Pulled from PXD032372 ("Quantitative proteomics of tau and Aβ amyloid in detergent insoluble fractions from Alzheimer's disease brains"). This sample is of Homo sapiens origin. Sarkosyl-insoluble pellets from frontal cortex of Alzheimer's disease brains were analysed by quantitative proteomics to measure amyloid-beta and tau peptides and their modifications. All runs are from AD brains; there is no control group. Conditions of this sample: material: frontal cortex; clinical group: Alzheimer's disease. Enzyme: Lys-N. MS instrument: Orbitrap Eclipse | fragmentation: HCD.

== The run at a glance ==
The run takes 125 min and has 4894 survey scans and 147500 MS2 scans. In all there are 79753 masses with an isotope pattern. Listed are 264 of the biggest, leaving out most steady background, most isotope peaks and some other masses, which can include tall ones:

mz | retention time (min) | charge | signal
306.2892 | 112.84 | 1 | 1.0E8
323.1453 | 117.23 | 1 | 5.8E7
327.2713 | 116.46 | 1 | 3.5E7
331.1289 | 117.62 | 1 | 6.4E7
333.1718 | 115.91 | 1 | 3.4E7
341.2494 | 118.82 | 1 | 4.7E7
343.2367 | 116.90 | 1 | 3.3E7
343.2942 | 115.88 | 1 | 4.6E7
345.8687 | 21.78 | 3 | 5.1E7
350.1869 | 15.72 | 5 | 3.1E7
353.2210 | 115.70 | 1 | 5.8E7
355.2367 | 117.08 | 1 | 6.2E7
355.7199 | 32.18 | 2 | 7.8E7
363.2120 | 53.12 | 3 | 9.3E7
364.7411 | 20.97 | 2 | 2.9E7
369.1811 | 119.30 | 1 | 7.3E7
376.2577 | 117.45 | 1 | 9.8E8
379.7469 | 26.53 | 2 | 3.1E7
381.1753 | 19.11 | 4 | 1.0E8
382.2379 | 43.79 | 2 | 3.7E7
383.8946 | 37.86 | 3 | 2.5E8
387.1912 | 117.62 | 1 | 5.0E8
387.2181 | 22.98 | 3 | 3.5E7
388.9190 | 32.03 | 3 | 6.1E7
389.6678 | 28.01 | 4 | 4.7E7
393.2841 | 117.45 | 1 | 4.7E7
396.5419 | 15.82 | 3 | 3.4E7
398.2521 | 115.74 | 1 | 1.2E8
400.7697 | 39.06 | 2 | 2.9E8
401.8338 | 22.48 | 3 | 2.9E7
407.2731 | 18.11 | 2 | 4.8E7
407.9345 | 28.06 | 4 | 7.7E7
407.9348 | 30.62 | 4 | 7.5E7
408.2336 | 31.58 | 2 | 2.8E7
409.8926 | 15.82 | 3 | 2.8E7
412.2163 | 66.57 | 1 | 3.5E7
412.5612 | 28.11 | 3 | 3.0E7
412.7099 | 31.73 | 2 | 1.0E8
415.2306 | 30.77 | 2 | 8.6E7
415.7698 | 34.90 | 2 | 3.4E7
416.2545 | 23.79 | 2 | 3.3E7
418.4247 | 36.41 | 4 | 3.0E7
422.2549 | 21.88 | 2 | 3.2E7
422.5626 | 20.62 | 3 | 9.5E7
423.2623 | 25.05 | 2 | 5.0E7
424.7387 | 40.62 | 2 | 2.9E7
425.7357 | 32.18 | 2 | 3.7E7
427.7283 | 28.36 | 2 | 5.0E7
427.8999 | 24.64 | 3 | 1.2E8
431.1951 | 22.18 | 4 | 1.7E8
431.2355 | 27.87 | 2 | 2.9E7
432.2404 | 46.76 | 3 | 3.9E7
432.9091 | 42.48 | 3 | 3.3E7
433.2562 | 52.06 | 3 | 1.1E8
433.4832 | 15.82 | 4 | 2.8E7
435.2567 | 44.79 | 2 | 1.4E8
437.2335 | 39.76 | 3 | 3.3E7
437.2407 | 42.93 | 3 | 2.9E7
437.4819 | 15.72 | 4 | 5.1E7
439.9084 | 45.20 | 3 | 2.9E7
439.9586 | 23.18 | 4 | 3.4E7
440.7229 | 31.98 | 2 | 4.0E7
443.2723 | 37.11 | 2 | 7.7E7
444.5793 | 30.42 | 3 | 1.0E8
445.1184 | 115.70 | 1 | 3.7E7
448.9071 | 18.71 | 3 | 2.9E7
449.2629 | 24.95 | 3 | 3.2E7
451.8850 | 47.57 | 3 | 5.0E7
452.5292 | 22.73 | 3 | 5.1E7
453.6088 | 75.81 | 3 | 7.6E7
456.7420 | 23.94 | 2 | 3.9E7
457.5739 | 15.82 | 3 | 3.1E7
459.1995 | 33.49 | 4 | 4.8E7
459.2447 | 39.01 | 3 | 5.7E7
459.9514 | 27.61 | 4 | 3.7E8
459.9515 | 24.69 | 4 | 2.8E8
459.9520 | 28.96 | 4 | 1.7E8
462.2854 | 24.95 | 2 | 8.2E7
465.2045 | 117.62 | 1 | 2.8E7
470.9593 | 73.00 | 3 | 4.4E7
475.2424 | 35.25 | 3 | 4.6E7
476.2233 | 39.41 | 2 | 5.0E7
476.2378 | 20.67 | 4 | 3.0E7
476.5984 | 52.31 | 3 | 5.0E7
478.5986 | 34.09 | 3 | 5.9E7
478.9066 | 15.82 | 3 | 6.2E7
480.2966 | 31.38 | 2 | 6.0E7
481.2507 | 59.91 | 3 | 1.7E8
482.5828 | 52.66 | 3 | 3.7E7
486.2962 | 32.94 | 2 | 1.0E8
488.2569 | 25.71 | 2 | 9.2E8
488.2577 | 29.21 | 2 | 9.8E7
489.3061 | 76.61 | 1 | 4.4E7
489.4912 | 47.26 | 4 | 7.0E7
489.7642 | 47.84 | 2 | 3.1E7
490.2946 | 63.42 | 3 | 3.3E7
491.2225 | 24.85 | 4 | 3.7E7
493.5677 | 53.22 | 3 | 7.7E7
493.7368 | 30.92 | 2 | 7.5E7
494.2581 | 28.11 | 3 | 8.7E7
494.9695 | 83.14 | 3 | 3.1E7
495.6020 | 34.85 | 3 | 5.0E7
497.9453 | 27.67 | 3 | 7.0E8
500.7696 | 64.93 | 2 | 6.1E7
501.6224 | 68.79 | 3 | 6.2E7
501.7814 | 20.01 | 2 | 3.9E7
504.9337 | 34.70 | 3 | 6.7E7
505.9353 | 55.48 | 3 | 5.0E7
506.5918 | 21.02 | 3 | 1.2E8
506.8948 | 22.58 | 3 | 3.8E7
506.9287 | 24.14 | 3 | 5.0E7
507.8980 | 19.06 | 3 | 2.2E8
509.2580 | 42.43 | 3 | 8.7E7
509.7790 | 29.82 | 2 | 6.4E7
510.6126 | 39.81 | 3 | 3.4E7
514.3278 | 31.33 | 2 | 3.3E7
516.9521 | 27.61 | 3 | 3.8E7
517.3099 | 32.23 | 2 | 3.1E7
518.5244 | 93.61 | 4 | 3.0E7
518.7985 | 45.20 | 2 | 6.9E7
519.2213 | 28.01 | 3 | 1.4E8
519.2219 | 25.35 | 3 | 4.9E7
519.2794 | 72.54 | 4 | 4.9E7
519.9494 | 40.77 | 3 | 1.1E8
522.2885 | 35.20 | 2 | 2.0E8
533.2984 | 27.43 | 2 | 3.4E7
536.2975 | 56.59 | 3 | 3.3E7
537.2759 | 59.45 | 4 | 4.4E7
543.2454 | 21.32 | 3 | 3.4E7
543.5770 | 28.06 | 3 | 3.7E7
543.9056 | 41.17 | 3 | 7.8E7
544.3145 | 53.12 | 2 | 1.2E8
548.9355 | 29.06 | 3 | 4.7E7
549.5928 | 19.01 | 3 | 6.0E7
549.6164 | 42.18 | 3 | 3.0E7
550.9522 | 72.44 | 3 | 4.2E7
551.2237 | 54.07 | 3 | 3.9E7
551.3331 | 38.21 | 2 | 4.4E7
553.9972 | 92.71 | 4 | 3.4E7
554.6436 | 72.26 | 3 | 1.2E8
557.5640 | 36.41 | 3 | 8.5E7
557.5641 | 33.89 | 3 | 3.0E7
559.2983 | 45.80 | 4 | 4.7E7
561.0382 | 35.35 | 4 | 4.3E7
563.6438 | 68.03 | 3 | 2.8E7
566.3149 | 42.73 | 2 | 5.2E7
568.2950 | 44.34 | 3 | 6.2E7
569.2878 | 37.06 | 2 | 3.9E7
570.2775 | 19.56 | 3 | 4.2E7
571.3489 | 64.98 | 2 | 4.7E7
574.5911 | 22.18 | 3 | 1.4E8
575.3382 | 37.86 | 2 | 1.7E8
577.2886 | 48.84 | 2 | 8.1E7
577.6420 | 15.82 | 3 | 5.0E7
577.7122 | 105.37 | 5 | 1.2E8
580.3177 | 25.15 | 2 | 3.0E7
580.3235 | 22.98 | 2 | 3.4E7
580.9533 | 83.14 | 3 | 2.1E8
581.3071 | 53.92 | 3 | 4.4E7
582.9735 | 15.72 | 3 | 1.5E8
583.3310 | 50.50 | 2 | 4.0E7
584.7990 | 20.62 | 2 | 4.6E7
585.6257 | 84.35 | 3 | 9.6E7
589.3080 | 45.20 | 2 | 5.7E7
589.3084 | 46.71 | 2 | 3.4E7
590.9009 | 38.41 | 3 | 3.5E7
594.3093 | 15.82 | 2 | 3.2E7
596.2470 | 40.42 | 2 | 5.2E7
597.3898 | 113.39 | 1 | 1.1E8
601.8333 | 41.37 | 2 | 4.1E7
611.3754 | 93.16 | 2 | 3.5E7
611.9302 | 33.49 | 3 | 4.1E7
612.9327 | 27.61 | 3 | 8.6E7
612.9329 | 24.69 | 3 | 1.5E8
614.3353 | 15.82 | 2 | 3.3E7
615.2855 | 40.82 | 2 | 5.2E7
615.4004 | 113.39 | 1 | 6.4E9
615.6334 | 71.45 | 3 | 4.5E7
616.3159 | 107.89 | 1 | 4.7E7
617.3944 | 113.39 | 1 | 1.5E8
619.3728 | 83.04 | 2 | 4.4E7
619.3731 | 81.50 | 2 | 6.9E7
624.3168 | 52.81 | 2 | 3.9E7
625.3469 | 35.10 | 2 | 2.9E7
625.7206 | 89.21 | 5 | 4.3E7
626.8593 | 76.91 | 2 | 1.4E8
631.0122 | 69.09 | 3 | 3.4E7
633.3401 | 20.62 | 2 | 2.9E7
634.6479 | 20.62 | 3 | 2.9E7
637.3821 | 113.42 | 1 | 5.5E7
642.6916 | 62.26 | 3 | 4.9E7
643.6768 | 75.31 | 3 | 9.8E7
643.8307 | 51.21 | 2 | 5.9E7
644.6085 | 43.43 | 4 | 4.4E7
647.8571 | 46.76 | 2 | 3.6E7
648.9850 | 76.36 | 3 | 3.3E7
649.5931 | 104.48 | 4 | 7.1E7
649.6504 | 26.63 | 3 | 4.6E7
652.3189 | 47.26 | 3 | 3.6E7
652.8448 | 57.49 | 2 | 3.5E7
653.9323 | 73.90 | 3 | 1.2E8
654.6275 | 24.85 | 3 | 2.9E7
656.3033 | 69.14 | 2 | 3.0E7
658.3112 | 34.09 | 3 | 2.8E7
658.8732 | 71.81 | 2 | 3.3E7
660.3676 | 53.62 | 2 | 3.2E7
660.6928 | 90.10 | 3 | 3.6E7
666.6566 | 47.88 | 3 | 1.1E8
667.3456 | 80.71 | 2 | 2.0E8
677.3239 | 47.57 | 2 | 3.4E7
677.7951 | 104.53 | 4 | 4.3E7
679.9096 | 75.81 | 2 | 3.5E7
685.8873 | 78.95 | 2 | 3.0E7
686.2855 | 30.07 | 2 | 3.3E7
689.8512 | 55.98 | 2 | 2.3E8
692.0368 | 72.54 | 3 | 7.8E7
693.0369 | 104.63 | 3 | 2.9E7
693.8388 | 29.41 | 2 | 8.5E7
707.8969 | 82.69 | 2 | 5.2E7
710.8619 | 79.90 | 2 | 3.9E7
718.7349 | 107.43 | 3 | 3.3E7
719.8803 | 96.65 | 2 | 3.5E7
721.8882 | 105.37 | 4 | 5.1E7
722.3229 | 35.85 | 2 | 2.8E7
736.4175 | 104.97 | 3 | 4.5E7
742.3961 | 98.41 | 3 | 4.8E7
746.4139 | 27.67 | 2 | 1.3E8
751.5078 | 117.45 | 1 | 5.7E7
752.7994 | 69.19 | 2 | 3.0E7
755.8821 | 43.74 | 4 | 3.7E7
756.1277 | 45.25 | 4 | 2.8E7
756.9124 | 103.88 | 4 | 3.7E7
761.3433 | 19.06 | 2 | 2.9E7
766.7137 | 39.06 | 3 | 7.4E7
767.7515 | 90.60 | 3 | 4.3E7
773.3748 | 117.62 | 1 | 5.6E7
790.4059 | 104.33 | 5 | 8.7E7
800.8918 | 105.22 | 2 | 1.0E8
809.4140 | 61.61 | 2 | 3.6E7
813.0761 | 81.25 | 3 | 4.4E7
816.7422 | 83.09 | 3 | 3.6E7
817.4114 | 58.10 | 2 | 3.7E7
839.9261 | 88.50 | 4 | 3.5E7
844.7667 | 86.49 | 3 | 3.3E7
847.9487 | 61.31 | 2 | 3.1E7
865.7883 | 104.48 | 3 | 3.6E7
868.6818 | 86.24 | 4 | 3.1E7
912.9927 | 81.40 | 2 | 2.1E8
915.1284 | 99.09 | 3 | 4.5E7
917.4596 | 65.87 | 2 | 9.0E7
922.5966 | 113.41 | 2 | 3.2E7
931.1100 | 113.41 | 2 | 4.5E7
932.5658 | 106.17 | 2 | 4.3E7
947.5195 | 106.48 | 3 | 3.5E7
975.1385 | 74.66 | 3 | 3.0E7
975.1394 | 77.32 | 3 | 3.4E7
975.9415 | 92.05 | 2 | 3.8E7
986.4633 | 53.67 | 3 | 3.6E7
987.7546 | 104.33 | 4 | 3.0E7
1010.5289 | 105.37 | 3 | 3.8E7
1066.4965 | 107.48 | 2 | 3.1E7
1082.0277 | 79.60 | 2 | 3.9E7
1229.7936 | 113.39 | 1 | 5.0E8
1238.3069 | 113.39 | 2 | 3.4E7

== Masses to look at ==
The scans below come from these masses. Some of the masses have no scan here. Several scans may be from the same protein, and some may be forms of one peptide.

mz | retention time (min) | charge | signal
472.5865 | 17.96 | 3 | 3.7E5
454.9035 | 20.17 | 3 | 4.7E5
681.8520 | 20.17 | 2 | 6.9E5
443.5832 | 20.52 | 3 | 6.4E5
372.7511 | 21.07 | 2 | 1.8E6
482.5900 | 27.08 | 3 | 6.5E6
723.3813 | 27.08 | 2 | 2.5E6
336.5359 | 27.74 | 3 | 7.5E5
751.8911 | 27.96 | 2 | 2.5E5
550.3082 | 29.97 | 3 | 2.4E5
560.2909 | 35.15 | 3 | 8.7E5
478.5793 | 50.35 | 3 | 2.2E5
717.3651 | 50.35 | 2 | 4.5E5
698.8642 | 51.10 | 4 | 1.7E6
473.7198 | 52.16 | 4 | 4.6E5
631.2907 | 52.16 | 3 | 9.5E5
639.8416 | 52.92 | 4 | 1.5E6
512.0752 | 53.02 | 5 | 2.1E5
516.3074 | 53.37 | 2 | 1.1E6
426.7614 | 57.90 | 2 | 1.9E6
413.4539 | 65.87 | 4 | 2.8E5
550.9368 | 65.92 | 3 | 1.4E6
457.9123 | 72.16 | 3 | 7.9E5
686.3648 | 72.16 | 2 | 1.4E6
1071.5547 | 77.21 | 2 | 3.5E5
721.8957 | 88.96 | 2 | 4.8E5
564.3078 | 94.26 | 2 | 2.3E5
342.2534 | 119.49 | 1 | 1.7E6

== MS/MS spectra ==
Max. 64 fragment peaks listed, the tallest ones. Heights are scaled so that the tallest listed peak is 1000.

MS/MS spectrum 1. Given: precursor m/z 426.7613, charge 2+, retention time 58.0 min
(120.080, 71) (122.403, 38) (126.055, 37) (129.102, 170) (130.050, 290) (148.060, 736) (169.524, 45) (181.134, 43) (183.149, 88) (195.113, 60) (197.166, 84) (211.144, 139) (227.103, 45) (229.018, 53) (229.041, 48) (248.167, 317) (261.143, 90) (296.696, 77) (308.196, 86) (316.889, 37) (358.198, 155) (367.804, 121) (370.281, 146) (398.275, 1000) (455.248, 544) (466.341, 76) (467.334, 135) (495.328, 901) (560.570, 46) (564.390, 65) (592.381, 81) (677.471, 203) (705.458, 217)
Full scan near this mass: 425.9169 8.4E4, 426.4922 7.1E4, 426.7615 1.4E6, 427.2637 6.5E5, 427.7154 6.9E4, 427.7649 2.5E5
Putative peptide: KVGLPPLE
Certainty: 0.99
Fragment annotation:
mz,ion
398.28,b4
495.33,b5
148.06,y1
455.25,y4
248.17,b5^2
130.05,y1-H2O
705.46,b7
677.47,a7
358.20,y3
370.28,a4
211.14,b2-NH3
467.33,a5
261.14,y2
308.20,int. LPP
592.38,b6
296.70,b6^2
195.11,int. PP

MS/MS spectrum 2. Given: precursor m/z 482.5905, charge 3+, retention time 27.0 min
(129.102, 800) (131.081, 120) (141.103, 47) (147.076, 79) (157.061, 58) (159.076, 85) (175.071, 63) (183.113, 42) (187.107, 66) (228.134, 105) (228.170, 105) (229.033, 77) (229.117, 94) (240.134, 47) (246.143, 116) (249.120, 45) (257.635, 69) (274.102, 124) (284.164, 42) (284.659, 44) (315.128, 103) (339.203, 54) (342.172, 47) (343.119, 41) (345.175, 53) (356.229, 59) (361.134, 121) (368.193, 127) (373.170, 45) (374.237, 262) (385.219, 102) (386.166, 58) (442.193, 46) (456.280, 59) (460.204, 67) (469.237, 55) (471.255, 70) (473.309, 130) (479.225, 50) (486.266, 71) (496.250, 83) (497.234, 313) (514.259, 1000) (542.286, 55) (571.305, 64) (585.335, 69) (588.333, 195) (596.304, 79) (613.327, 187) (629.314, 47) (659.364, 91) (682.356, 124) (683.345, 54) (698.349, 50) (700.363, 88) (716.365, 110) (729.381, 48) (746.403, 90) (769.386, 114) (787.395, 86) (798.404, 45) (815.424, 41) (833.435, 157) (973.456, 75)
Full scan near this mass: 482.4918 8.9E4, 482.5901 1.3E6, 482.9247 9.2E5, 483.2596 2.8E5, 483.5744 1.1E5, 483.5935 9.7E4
Putative peptide: KAANEVSSADVKQV
Certainty: 0.99
Fragment annotation:
mz,ion
514.26,b5
497.23,b5-NH3
374.24,y3
588.33,y5
613.33,b6
833.44,y8
473.31,y4
368.19,b4-NH3
682.36,b7-H2O
274.10,int. SAD
361.13,int. SSAD
131.08,int. SA-CO
246.14,y2
769.39,b8-H2O
228.13,y2-H2O
228.17,int. VK
315.13,int. ANE
385.22,b4
229.12,y2-NH3
659.36,y6
746.40,y7
700.36,b7
787.40,b8
159.08,int. SA
496.25,b5-H2O
147.08,int. SS-CO
596.30,b6-NH3
973.46,b10
486.27,a5
471.26,int. DVKQ
257.64,b5^2
585.34,a6
187.11,int. VS
571.31,y5-NH3
175.07,int. SS
356.23,y3-H2O
456.28,y4-NH3
157.06,int. SS-H2O
386.17,int. AANE
345.18,int. VSSA
729.38,y7-NH3
342.17,b7-NH3^2
249.12,b5-NH3^2
373.17,int. SADV
183.11,b2-NH3
815.42,y8-H2O

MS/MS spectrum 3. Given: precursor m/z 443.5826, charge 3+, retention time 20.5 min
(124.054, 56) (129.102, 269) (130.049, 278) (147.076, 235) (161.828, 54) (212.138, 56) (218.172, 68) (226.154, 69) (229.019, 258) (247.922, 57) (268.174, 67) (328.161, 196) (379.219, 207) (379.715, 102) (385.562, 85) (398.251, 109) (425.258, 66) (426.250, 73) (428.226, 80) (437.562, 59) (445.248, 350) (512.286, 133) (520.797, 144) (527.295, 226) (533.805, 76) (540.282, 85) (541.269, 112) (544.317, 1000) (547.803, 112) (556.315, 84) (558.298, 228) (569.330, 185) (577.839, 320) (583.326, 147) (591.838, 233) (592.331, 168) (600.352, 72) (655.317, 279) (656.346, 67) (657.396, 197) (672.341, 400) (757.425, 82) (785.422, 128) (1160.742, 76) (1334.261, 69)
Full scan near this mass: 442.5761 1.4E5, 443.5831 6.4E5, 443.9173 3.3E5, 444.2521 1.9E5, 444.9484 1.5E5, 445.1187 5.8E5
Putative peptide: KRASDNLVRAAQ
Certainty: 0.99
Fragment annotation:
mz,ion
544.32,y5
672.34,b6
445.25,y4
655.32,b6-NH3
130.05,y1-NH3
147.08,y1
591.84,b11^2
558.30,b5
527.30,y5-NH3
657.40,y6
328.16,b6-NH3^2
583.33,b11-NH3^2
520.80,b9^2
512.29,b9-NH3^2
785.42,b7
547.80,b10-NH3^2
541.27,b5-NH3
398.25,int. VRAA
540.28,b5-H2O
556.32,b10^2
757.43,a7
428.23,y4-NH3
426.25,b4-NH3
268.17,b2-NH3
425.26,b4-H2O

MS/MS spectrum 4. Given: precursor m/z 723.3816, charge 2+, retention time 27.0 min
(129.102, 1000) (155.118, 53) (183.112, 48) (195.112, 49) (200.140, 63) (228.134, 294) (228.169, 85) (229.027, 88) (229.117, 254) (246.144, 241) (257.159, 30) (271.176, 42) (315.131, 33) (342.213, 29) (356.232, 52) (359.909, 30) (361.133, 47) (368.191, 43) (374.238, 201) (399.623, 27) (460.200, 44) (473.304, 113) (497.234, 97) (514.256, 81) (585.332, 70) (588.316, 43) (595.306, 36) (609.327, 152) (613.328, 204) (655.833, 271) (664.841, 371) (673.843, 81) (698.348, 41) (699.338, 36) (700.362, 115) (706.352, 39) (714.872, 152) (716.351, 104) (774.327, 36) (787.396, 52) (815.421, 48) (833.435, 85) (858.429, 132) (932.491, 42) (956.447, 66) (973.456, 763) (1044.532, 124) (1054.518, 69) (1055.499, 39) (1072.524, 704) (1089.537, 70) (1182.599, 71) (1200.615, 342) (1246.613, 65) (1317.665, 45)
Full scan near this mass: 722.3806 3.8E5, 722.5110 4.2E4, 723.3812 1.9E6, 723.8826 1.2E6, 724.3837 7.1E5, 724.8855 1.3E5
The same neutral mass as scan 2, at another charge and at about the same time. Recurring here: that scan's b6, b7, b8, b10, y2, y3, y4 and y8.
Putative peptide: KAANEVSSADVKQV
Certainty: 0.99
Fragment annotation:
mz,ion
973.46,b10
1072.52,b11
664.84,b13^2
1200.62,b12
228.13,y2-H2O
655.83,b13-H2O^2
229.12,y2-NH3
246.14,y2
613.33,b6
374.24,y3
714.87,parent-NH3^2
858.43,b9
1044.53,y10-NH3
700.36,b7
473.30,y4
497.23,b5-NH3
833.44,y8
228.17,int. VK
514.26,b5
1182.60,b12-H2O
585.33,a6
1054.52,b11-H2O
1246.61,y12
200.14,b2
787.40,b8
183.11,b2-NH3
815.42,y8-H2O
361.13,int. SSAD
1317.67,y13
368.19,b4-NH3
932.49,y9
271.18,b3
1055.50,b11-NH3
315.13,int. ANE
257.16,int. KQ

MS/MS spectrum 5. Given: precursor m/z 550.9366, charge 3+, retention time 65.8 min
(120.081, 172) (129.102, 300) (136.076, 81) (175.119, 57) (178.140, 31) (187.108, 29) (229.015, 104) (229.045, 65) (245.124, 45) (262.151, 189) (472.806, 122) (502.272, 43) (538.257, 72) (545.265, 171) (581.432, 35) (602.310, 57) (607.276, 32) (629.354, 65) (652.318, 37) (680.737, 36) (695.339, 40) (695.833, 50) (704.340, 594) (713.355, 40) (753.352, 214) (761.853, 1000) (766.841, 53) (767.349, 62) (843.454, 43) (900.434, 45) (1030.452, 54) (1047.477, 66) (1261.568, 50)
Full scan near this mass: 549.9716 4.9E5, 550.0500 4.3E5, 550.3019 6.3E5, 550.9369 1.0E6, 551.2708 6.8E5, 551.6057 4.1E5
Putative peptide: KDGFRFFTNFESR
Certainty: 0.99
Fragment annotation:
mz,ion
761.85,y12^2
704.34,y11^2
753.35,y6
262.15,y2
120.08,imm(F)
545.27,parent-NH3^3
538.26,y4
1047.48,y8
175.12,y1
602.31,y9^2
1030.45,y8-NH3
695.83,y11-NH3^2
245.12,y2-NH3
900.43,y7
695.34,b11^2
652.32,y5

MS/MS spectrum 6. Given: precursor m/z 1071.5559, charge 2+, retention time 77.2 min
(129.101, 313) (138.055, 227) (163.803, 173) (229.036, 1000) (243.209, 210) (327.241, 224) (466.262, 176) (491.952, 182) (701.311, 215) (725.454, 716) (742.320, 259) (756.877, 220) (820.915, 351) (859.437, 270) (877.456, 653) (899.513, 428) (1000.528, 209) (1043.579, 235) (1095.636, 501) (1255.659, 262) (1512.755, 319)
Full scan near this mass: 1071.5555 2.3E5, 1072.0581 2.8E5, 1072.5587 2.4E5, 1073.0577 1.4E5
Putative peptide: KVVSPTISSPVC[Carbamidomethyl]QEQLIEAG
Certainty: 0.90
Fragment annotation:
mz,ion
725.45,b7
877.46,b16^2
1095.64,b11
899.51,b9
820.92,b15^2
1512.76,b14
1255.66,b12
742.32,int. PVC[Carbamidomethyl]QEQ
327.24,b3
756.88,b14^2

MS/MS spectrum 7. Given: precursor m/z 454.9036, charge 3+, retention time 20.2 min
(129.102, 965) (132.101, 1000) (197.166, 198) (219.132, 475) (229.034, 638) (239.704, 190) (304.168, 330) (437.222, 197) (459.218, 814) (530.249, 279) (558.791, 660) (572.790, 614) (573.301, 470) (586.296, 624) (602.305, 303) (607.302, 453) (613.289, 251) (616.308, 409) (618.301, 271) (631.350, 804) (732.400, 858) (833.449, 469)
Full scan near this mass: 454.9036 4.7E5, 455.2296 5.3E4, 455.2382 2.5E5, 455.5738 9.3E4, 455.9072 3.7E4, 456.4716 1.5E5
Putative peptide: KSNEATTGRQASL
Certainty: 0.99
Fragment annotation:
mz,ion
132.10,y1
732.40,y7
459.22,b4
631.35,y6
572.79,b11^2
219.13,y2
833.45,y8
607.30,b12-H2O^2
616.31,b12^2
530.25,b5
613.29,b6-H2O

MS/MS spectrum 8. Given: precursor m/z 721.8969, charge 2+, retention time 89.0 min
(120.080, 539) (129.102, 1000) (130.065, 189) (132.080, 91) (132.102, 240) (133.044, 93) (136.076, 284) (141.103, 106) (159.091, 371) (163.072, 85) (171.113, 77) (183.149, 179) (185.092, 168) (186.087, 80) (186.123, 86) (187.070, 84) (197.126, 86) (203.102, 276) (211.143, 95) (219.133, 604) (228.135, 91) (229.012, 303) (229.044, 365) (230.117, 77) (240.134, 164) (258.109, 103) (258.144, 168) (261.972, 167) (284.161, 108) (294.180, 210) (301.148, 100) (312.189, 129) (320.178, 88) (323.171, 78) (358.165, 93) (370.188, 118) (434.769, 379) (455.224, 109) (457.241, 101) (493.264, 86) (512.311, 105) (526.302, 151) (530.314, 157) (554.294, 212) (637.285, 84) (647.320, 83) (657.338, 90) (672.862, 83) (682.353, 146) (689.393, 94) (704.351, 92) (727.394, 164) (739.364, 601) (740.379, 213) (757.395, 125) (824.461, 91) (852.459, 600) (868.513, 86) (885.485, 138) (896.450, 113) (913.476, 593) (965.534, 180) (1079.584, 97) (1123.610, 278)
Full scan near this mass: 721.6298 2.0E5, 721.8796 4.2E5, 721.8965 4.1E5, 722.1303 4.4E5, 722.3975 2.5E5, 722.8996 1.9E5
Putative peptide: KEVLQEWPLTTV
Certainty: 0.90
Fragment annotation:
mz,ion
219.13,y2
913.48,b7
159.09,imm(W)
1123.61,b9
294.18,int. PLT-H2O
258.14,b2
727.39,b6
240.13,b2-H2O
530.31,y5
885.49,a7
312.19,int. PLT
896.45,b7-NH3
512.31,y5-H2O
457.24,b7^2
320.18,y3
Probably co-isolated: KGDGPVQGIINFEQKESNGPVKVWGSI, charge 4, m/z 721.63; its peaks: y1 132.10, b2 186.12, b3 301.15, b5 455.22, b6 554.29, b7 682.35, y6 689.39, b9 852.46, b10 965.53, b11 1079.58

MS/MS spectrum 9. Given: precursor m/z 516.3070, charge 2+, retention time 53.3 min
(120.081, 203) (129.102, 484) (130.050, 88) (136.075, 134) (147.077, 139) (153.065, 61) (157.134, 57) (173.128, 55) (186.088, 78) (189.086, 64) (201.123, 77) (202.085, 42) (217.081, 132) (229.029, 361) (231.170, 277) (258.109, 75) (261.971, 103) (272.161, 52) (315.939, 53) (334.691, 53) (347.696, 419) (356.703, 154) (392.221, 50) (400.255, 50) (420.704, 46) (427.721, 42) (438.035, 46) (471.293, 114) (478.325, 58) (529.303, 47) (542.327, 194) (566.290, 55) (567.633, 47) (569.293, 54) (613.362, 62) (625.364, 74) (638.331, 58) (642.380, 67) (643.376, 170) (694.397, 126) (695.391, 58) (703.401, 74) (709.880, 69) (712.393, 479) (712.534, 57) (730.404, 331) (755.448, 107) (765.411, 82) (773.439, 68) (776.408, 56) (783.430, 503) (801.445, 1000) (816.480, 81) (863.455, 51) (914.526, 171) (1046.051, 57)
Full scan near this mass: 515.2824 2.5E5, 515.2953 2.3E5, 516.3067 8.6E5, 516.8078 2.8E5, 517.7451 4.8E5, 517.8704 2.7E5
Putative peptide: KSIAAATSALV
Certainty: 0.99
Fragment annotation:
mz,ion
801.45,b9
783.43,b9-H2O
712.39,b8-H2O
730.40,b8
231.17,y2
542.33,b6
914.53,b10
643.38,b7
356.70,b8-H2O^2
471.29,b5
816.48,y9
201.12,int. SI
703.40,y8
625.36,b7-H2O
189.09,int. TS
173.13,int. SI-CO
272.16,int. SIA
392.22,b9-H2O^2
400.26,b4

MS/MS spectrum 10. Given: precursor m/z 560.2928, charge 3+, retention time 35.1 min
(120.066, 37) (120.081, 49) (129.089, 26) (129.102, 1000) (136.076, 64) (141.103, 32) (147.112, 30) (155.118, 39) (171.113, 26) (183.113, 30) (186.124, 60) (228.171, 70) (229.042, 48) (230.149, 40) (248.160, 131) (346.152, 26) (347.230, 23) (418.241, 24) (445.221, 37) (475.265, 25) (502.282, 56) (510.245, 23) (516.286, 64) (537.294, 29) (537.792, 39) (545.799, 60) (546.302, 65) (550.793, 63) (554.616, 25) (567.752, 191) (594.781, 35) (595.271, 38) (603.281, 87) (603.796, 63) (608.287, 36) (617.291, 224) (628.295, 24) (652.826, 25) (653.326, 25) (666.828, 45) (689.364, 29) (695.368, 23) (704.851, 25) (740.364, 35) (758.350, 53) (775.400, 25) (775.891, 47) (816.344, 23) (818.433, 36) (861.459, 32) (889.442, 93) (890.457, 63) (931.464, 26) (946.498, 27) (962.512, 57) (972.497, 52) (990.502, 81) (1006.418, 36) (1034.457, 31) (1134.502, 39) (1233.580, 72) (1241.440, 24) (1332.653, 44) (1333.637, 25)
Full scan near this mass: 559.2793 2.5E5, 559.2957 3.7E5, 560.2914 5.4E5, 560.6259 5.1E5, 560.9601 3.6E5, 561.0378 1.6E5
Putative peptide: KAAFGKADDDDVVVKT
Certainty: 0.99
Fragment annotation:
mz,ion
617.29,b12^2
567.75,b11^2
248.16,y2
1233.58,b12
890.46,y8
120.08,imm(F)
775.89,y15^2
666.83,b13^2
1332.65,b13
230.15,y2-H2O
1134.50,b11
120.07,y1
608.29,b12-H2O^2
740.36,y14^2
183.11,b2-NH3
704.85,y13^2
554.62,parent-NH3^3
475.27,b5
418.24,b4
510.25,b10^2
347.23,y3

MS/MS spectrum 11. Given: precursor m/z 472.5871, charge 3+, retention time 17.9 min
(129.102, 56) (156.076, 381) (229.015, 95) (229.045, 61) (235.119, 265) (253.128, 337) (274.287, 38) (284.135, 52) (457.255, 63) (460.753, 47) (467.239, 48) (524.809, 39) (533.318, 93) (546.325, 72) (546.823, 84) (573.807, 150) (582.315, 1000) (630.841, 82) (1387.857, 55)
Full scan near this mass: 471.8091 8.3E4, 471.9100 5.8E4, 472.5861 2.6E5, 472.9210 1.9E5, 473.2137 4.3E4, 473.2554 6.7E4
Putative peptide: KDREILRHDPH
Certainty: 0.90
Fragment annotation:
mz,ion
582.32,b9^2
156.08,y1
253.13,y2
235.12,y2-H2O
573.81,b9-NH3^2
630.84,b10^2

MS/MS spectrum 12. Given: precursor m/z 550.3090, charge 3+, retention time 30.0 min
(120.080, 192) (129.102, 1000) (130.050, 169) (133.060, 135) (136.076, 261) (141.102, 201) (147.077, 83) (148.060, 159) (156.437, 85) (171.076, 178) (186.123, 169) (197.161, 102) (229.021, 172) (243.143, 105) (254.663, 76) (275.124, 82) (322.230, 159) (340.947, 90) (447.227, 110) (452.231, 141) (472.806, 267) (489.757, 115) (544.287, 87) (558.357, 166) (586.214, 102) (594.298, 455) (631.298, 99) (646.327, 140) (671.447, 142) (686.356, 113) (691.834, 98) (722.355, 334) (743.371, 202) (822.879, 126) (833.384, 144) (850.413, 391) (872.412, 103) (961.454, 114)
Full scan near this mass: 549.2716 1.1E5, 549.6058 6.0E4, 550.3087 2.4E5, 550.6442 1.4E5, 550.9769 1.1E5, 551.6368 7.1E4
Putative peptide: KKSTILQQQFNRTG
Certainty: 0.99
Fragment annotation:
mz,ion
129.10,b2^2
594.30,y5
850.41,y7
722.36,y6
120.08,imm(F)
558.36,b5
833.38,y7-NH3
671.45,b6
961.45,y8-NH3
447.23,y4

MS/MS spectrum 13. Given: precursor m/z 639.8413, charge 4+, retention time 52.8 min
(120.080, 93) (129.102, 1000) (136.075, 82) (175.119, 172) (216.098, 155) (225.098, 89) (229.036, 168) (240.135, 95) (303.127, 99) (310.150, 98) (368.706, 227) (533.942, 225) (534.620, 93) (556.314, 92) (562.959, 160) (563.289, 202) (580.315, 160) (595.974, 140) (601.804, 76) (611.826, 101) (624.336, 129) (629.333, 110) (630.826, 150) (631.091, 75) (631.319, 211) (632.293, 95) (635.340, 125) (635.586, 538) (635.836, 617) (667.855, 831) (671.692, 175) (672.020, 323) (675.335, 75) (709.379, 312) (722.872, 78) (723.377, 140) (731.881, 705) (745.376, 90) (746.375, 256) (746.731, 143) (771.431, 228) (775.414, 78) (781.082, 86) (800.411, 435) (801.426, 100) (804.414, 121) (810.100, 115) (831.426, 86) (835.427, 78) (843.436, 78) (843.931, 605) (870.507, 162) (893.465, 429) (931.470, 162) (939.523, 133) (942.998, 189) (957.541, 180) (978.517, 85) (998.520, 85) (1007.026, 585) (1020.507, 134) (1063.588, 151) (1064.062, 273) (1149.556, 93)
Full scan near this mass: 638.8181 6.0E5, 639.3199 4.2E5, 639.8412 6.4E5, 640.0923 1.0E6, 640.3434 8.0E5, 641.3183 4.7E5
Putative peptide: KSSQIGAVVSHQSSVIPDREYLR
Certainty: 0.99
Fragment annotation:
mz,ion
667.86,y11^2
731.88,y12^2
635.84,parent-NH3^4 isotope
843.93,y14^2
1007.03,y18^2
635.59,parent-NH3^4
800.41,y13^2
893.47,y15^2
672.02,y18^3 isotope
709.38,y19^3
771.43,b8
368.71,y5^2
533.94,y13^3
563.29,y4-NH3
943.00,y16^2
957.54,b10
671.69,y18^3
175.12,y1
870.51,b9
931.47,y7-NH3
562.96,y14^3
580.32,y4
216.10,int. SQ
1063.59,y19^2
723.38,y12-NH3^2
595.97,y15^3
939.52,b10-H2O
624.34,y10^2
635.34,parent-H2O^4
810.10,y22^3
611.83,b12^2
303.13,int. SSQ
225.10,int. SH
781.08,y21^3
978.52,y17^2
998.52,y18-NH3^2
136.08,imm(Y)
722.87,y12-H2O^2
835.43,y14-NH3^2

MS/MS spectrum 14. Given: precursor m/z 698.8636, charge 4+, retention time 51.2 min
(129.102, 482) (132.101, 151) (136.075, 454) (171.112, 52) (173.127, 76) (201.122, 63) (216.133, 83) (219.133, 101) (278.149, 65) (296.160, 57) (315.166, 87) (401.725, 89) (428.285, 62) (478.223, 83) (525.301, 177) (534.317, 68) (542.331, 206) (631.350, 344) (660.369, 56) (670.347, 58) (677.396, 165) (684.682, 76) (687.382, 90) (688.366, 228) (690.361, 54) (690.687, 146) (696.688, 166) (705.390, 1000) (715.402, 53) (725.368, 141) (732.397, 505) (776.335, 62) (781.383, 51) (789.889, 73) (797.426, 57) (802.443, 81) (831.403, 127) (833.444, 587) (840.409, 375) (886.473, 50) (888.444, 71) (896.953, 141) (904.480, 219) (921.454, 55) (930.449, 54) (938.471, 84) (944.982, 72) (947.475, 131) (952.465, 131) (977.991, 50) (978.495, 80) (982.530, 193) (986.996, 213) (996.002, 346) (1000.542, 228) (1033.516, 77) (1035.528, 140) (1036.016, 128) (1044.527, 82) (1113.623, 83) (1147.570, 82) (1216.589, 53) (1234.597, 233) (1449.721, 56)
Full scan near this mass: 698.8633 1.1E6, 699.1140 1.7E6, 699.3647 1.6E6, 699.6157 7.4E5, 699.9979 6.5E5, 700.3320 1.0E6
Compared with scan 7, the neutral mass is about 1429.74 Da heavier. The peaks in common include scan 7's y1, y2, y6, y7 and y8.
Putative peptide: KVTVNYPPTITESKSNEATTGRQASL
Certainty: 0.99
Fragment annotation:
mz,ion
705.39,b6
833.44,y8
732.40,y7
136.08,imm(Y)
840.41,y16^2
996.00,y19^2
631.35,y6
1234.60,y12
688.37,b6-NH3
1000.54,b9
904.48,y9
987.00,y19-H2O^2
542.33,b5
982.53,b9-H2O
525.30,b5-NH3
696.69,y20^3
677.40,a6
132.10,y1
725.37,y14^2
896.95,y17^2
1035.53,y20-H2O^2
947.48,y18^2
1036.02,y20-NH3^2
831.40,y16-H2O^2
219.13,y2
687.38,b6-H2O
401.73,b7^2
315.17,int. TVN
938.47,y18-H2O^2
216.13,int. SK
1113.62,b10
1044.53,y20^2
1147.57,y11
802.44,b7
1033.52,y10
789.89,y15^2
944.98,b17^2
888.44,y17-NH3^2
278.15,int. PPT-H2O
201.12,y2-H2O
428.29,b4
296.16,int. PPT
1449.72,y14
1216.59,y12-H2O
886.47,y9-H2O

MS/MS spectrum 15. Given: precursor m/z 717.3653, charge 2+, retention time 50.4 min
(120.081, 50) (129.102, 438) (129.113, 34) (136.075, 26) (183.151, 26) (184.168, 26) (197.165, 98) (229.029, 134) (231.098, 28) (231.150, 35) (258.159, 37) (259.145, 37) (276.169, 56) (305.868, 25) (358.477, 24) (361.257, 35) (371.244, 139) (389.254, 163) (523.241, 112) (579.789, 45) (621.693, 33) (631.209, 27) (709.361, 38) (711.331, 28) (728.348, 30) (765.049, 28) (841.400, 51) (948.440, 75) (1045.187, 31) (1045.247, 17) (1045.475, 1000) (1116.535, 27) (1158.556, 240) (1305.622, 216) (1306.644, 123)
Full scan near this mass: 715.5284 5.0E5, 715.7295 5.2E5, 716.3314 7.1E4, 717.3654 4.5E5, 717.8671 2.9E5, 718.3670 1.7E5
Putative peptide: KFLPTELREDEG
Certainty: 0.90
Fragment annotation:
mz,ion
1045.48,y9
1158.56,y10
1305.62,y11
389.25,b3
371.24,b3-H2O
523.24,y9^2
276.17,b2
120.08,imm(F)
579.79,y10^2
259.15,b2-NH3
258.16,b2-H2O
361.26,a3
129.11,imm(R)
231.10,int. TE

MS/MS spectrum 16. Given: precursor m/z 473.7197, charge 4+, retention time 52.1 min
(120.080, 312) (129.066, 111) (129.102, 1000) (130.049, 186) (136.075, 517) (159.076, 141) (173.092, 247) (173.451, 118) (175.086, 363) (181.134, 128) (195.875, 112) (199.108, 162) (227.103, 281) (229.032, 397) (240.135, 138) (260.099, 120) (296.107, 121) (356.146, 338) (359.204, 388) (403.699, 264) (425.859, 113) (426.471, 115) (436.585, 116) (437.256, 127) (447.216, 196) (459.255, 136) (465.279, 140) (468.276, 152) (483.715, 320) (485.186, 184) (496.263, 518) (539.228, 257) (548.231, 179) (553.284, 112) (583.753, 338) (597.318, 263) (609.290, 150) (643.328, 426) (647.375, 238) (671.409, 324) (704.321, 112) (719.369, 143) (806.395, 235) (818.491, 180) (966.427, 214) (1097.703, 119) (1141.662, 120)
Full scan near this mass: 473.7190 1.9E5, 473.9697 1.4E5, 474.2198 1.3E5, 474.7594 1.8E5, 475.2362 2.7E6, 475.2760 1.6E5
Putative peptide: KLPEEEAEC[Carbamidomethyl]YFHSRP
Certainty: 0.99
Fragment annotation:
mz,ion
496.26,y4
136.08,imm(Y)
643.33,y5
359.20,y3
583.75,y9^2
356.15,int. PEE
483.72,y7^2
120.08,imm(F)
403.70,y6^2
597.32,b5
539.23,y8-H2O^2
806.40,y6
966.43,y7
485.19,int. PEEE
548.23,y8^2
468.28,b4

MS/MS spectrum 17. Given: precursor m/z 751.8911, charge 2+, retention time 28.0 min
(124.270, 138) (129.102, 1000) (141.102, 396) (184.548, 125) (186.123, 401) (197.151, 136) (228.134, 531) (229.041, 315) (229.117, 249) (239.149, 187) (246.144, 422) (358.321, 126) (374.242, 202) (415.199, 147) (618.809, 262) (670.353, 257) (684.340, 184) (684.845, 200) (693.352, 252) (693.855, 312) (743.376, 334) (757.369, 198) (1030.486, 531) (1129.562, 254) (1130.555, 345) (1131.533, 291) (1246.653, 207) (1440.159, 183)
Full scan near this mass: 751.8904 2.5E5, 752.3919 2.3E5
Putative peptide: [Carbamidomethyl]-KAANEVSSADVKQV
Certainty: 0.20
Other contenders: K[Carbamidomethyl]AANEVSSADVKQV, probability 0.10; KAANE[Carbamidomethyl]VSSADVKQV, probability 0.05; something else, probability 0.65
Fragment annotation under the best match:
mz,ion
228.13,y2-H2O
1030.49,b10
246.14,y2
186.12,b1
743.38,parent-NH3^2
693.86,b13^2 isotope
670.35,b6
1129.56,b11
693.35,b13^2
229.12,y2-NH3
374.24,y3
684.85,b13-NH3^2
757.37,b7
239.15,b2-H2O
684.34,b13-H2O^2

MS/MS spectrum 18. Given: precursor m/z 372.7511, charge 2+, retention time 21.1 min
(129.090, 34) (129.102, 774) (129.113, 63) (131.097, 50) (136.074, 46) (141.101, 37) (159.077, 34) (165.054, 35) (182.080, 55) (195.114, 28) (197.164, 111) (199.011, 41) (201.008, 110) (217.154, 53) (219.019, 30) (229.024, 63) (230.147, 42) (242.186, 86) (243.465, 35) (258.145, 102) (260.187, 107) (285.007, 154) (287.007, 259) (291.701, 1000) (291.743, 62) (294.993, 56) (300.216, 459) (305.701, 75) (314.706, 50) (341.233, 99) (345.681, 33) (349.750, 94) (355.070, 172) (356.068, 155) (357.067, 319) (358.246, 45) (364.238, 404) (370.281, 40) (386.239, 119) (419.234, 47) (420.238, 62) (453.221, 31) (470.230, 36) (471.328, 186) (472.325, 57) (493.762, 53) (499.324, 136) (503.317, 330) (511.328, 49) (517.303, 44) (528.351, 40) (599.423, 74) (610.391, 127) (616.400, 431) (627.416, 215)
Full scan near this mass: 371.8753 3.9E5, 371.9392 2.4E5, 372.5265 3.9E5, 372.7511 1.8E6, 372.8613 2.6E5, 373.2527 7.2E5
Putative peptide: KIKTGVV
Certainty: 0.95
Fragment annotation:
mz,ion
616.40,y6
364.24,parent-NH3^2
503.32,y5
627.42,b6
471.33,b4
610.39,b6-NH3
386.24,int. KTGV
258.15,int. TGV
242.19,b2
305.70,b6-NH3^2
599.42,a6
217.15,y2
511.33,b5-NH3
528.35,b5
370.28,b3

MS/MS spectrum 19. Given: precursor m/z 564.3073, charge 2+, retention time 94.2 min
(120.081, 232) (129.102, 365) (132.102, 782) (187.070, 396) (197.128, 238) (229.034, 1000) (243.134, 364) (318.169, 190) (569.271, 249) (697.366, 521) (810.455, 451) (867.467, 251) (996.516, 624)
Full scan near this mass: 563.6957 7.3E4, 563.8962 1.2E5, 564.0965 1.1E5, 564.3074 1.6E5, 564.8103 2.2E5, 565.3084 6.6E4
Putative peptide: KGPDWILGEI
Certainty: 0.90
Fragment annotation:
mz,ion
132.10,y1
996.52,b9
697.37,b6
810.46,b7
187.07,int. GE
243.13,y2-H2O
867.47,b8
318.17,y3

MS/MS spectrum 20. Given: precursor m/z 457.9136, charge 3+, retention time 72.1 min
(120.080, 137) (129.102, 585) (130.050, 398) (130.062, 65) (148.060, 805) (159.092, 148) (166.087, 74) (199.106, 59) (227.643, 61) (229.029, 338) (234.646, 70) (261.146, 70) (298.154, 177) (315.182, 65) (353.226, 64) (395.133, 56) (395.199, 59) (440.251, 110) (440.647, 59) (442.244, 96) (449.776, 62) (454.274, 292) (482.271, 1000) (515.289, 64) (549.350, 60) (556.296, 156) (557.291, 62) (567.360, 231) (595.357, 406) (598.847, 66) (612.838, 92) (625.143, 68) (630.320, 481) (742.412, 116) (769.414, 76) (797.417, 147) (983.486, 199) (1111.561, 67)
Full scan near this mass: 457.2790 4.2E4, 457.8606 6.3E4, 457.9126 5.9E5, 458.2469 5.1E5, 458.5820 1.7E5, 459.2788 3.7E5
Putative peptide: KWSLDPRVELE
Certainty: 0.99
Fragment annotation:
mz,ion
482.27,int. LDPR
148.06,y1
630.32,b5
595.36,int. PRVEL
130.05,y1-H2O
298.15,b2-NH3
556.30,b9^2
159.09,imm(W)
742.41,y6
442.24,b7^2
612.84,b10^2
261.15,y2
315.18,b2
515.29,b4
353.23,int. PRV

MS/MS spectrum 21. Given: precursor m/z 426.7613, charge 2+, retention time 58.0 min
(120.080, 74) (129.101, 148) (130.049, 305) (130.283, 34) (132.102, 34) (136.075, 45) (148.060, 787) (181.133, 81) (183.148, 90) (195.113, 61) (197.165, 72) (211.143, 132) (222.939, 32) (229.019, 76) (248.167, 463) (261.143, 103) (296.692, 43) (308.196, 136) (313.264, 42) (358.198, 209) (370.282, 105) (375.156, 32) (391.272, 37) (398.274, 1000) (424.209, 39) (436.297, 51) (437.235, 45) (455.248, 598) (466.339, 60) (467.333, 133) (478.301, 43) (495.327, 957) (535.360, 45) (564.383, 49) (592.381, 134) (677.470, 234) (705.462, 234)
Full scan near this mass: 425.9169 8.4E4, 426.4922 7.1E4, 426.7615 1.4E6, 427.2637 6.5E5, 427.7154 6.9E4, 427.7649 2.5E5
The same precursor as scan 1 and at about the same time. The peaks in common include that scan's b5^2, b6, b6^2, b7, y1, y2, y3 and y4.
Putative peptide: KVGLPPLE
Certainty: 0.99
Fragment annotation:
mz,ion
398.27,b4
495.33,b5
148.06,y1
455.25,y4
248.17,b5^2
130.05,y1-H2O
677.47,a7
705.46,b7
358.20,y3
308.20,int. LPP
592.38,b6
467.33,a5
211.14,b2-NH3
370.28,a4
261.14,y2
195.11,int. PP
564.38,a6
437.24,y4-H2O
296.69,b6^2
478.30,b5-NH3

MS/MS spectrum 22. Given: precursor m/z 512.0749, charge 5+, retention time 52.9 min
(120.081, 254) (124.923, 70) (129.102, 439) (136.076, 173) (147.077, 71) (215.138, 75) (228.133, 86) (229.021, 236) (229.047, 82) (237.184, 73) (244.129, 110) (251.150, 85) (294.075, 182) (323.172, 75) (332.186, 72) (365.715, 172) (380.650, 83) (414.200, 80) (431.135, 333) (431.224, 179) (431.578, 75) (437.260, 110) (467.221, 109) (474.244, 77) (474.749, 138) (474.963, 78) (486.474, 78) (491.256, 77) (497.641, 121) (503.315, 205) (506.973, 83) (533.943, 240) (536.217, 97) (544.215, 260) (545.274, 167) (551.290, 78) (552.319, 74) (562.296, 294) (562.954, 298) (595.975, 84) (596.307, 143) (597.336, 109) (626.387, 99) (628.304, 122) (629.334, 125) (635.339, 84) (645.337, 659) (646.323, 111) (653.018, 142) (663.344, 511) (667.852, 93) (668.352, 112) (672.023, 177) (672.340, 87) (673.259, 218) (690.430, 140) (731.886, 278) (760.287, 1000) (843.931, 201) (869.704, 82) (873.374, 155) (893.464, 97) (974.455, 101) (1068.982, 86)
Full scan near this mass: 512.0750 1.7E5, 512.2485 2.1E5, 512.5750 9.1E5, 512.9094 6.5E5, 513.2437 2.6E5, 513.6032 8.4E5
The same neutral mass as scan 13, in a different charge state and at about the same time. The peaks in common include scan 13's y11^2, y12^2, y13^3, y14^2, y14^3, y15^2 and y15^3.
Putative peptide: KSSQIGAVVSHQSSVIPDREYLR
Certainty: 0.90
Fragment annotation:
mz,ion
562.95,y14^3
562.30,y4-H2O
731.89,y12^2
533.94,y13^3
843.93,y14^2
431.22,b4
136.08,imm(Y)
596.31,y15^3 isotope
474.75,y7^2
668.35,y11^2 isotope
893.46,y15^2
667.85,y11^2
228.13,int. GAV
595.98,y15^3
414.20,b4-NH3

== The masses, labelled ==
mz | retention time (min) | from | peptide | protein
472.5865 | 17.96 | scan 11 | KDREILRHDPH | NDUFV1
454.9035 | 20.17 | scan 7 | KSNEATTGRQASL | LSAMP
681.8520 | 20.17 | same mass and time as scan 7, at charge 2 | KSNEATTGRQASL | LSAMP
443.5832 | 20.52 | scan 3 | KRASDNLVRAAQ | TLN2
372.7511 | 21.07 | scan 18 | KIKTGVV | TBCA
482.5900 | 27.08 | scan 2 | KAANEVSSADVKQV | LSAMP
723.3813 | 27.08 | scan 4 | KAANEVSSADVKQV | LSAMP
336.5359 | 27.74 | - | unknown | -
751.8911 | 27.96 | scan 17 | [Carbamidomethyl]-KAANEVSSADVKQV (only a guess) | LSAMP, if the peptide is right
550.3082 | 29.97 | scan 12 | KKSTILQQQFNRTG | TLN2
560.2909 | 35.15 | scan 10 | KAAFGKADDDDVVVKT | TLN2
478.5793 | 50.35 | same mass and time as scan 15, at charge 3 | KFLPTELREDEG | TLN2
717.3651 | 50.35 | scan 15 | KFLPTELREDEG | TLN2
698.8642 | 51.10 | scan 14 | KVTVNYPPTITESKSNEATTGRQASL | LSAMP
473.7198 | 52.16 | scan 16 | KLPEEEAEC[Carbamidomethyl]YFHSRP | PNPO
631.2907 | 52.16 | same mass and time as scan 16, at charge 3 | KLPEEEAEC[Carbamidomethyl]YFHSRP | PNPO
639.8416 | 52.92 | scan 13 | KSSQIGAVVSHQSSVIPDREYLR | PNPO
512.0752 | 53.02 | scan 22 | KSSQIGAVVSHQSSVIPDREYLR | PNPO
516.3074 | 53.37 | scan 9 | KSIAAATSALV | TLN2 (or a close relative)
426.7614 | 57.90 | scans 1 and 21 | KVGLPPLE | HADHB
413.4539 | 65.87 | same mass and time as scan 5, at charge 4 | KDGFRFFTNFESR | PNPO
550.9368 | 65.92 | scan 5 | KDGFRFFTNFESR | PNPO
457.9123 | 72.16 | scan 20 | KWSLDPRVELE | LSAMP
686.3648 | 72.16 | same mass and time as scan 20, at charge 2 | KWSLDPRVELE | LSAMP
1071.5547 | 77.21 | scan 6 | KVVSPTISSPVC[Carbamidomethyl]QEQLIEAG | TLN2
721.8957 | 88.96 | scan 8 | KEVLQEWPLTTV | TLN2
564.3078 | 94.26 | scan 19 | KGPDWILGEI | NDUFV1
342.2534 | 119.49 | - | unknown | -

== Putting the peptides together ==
- Scans 2, 4, 7, 14 and 20: 4 peptides of Limbic system-associated membrane protein (LSAMP, Q13449). These scans cover residues 77-87 and 198-237 of its 338 residues. Scan 17 may belong here too.
- Scans 3, 6, 8, 9, 10, 12 and 15: 7 peptides of Talin-2 (TLN2, Q9Y4G6). These scans cover residues 348-359, 430-443, 724-743, 2351-2361, 2465-2492 and 2531-2542 of its 2542 residues. 1 of the peptides could also come from a close relative.
- Scans 5, 13, 16 and 22: 3 peptides of Pyridoxine-5'-phosphate oxidase (PNPO, Q9NVS9). These scans cover residues 104-116 and 148-185 of its 261 residues.
- Scans 11 and 19: 2 peptides of NADH dehydrogenase [ubiquinone] flavoprotein 1, mitochondrial (NDUFV1, P49821). These scans cover residues 71-80 and 126-136 of its 464 residues.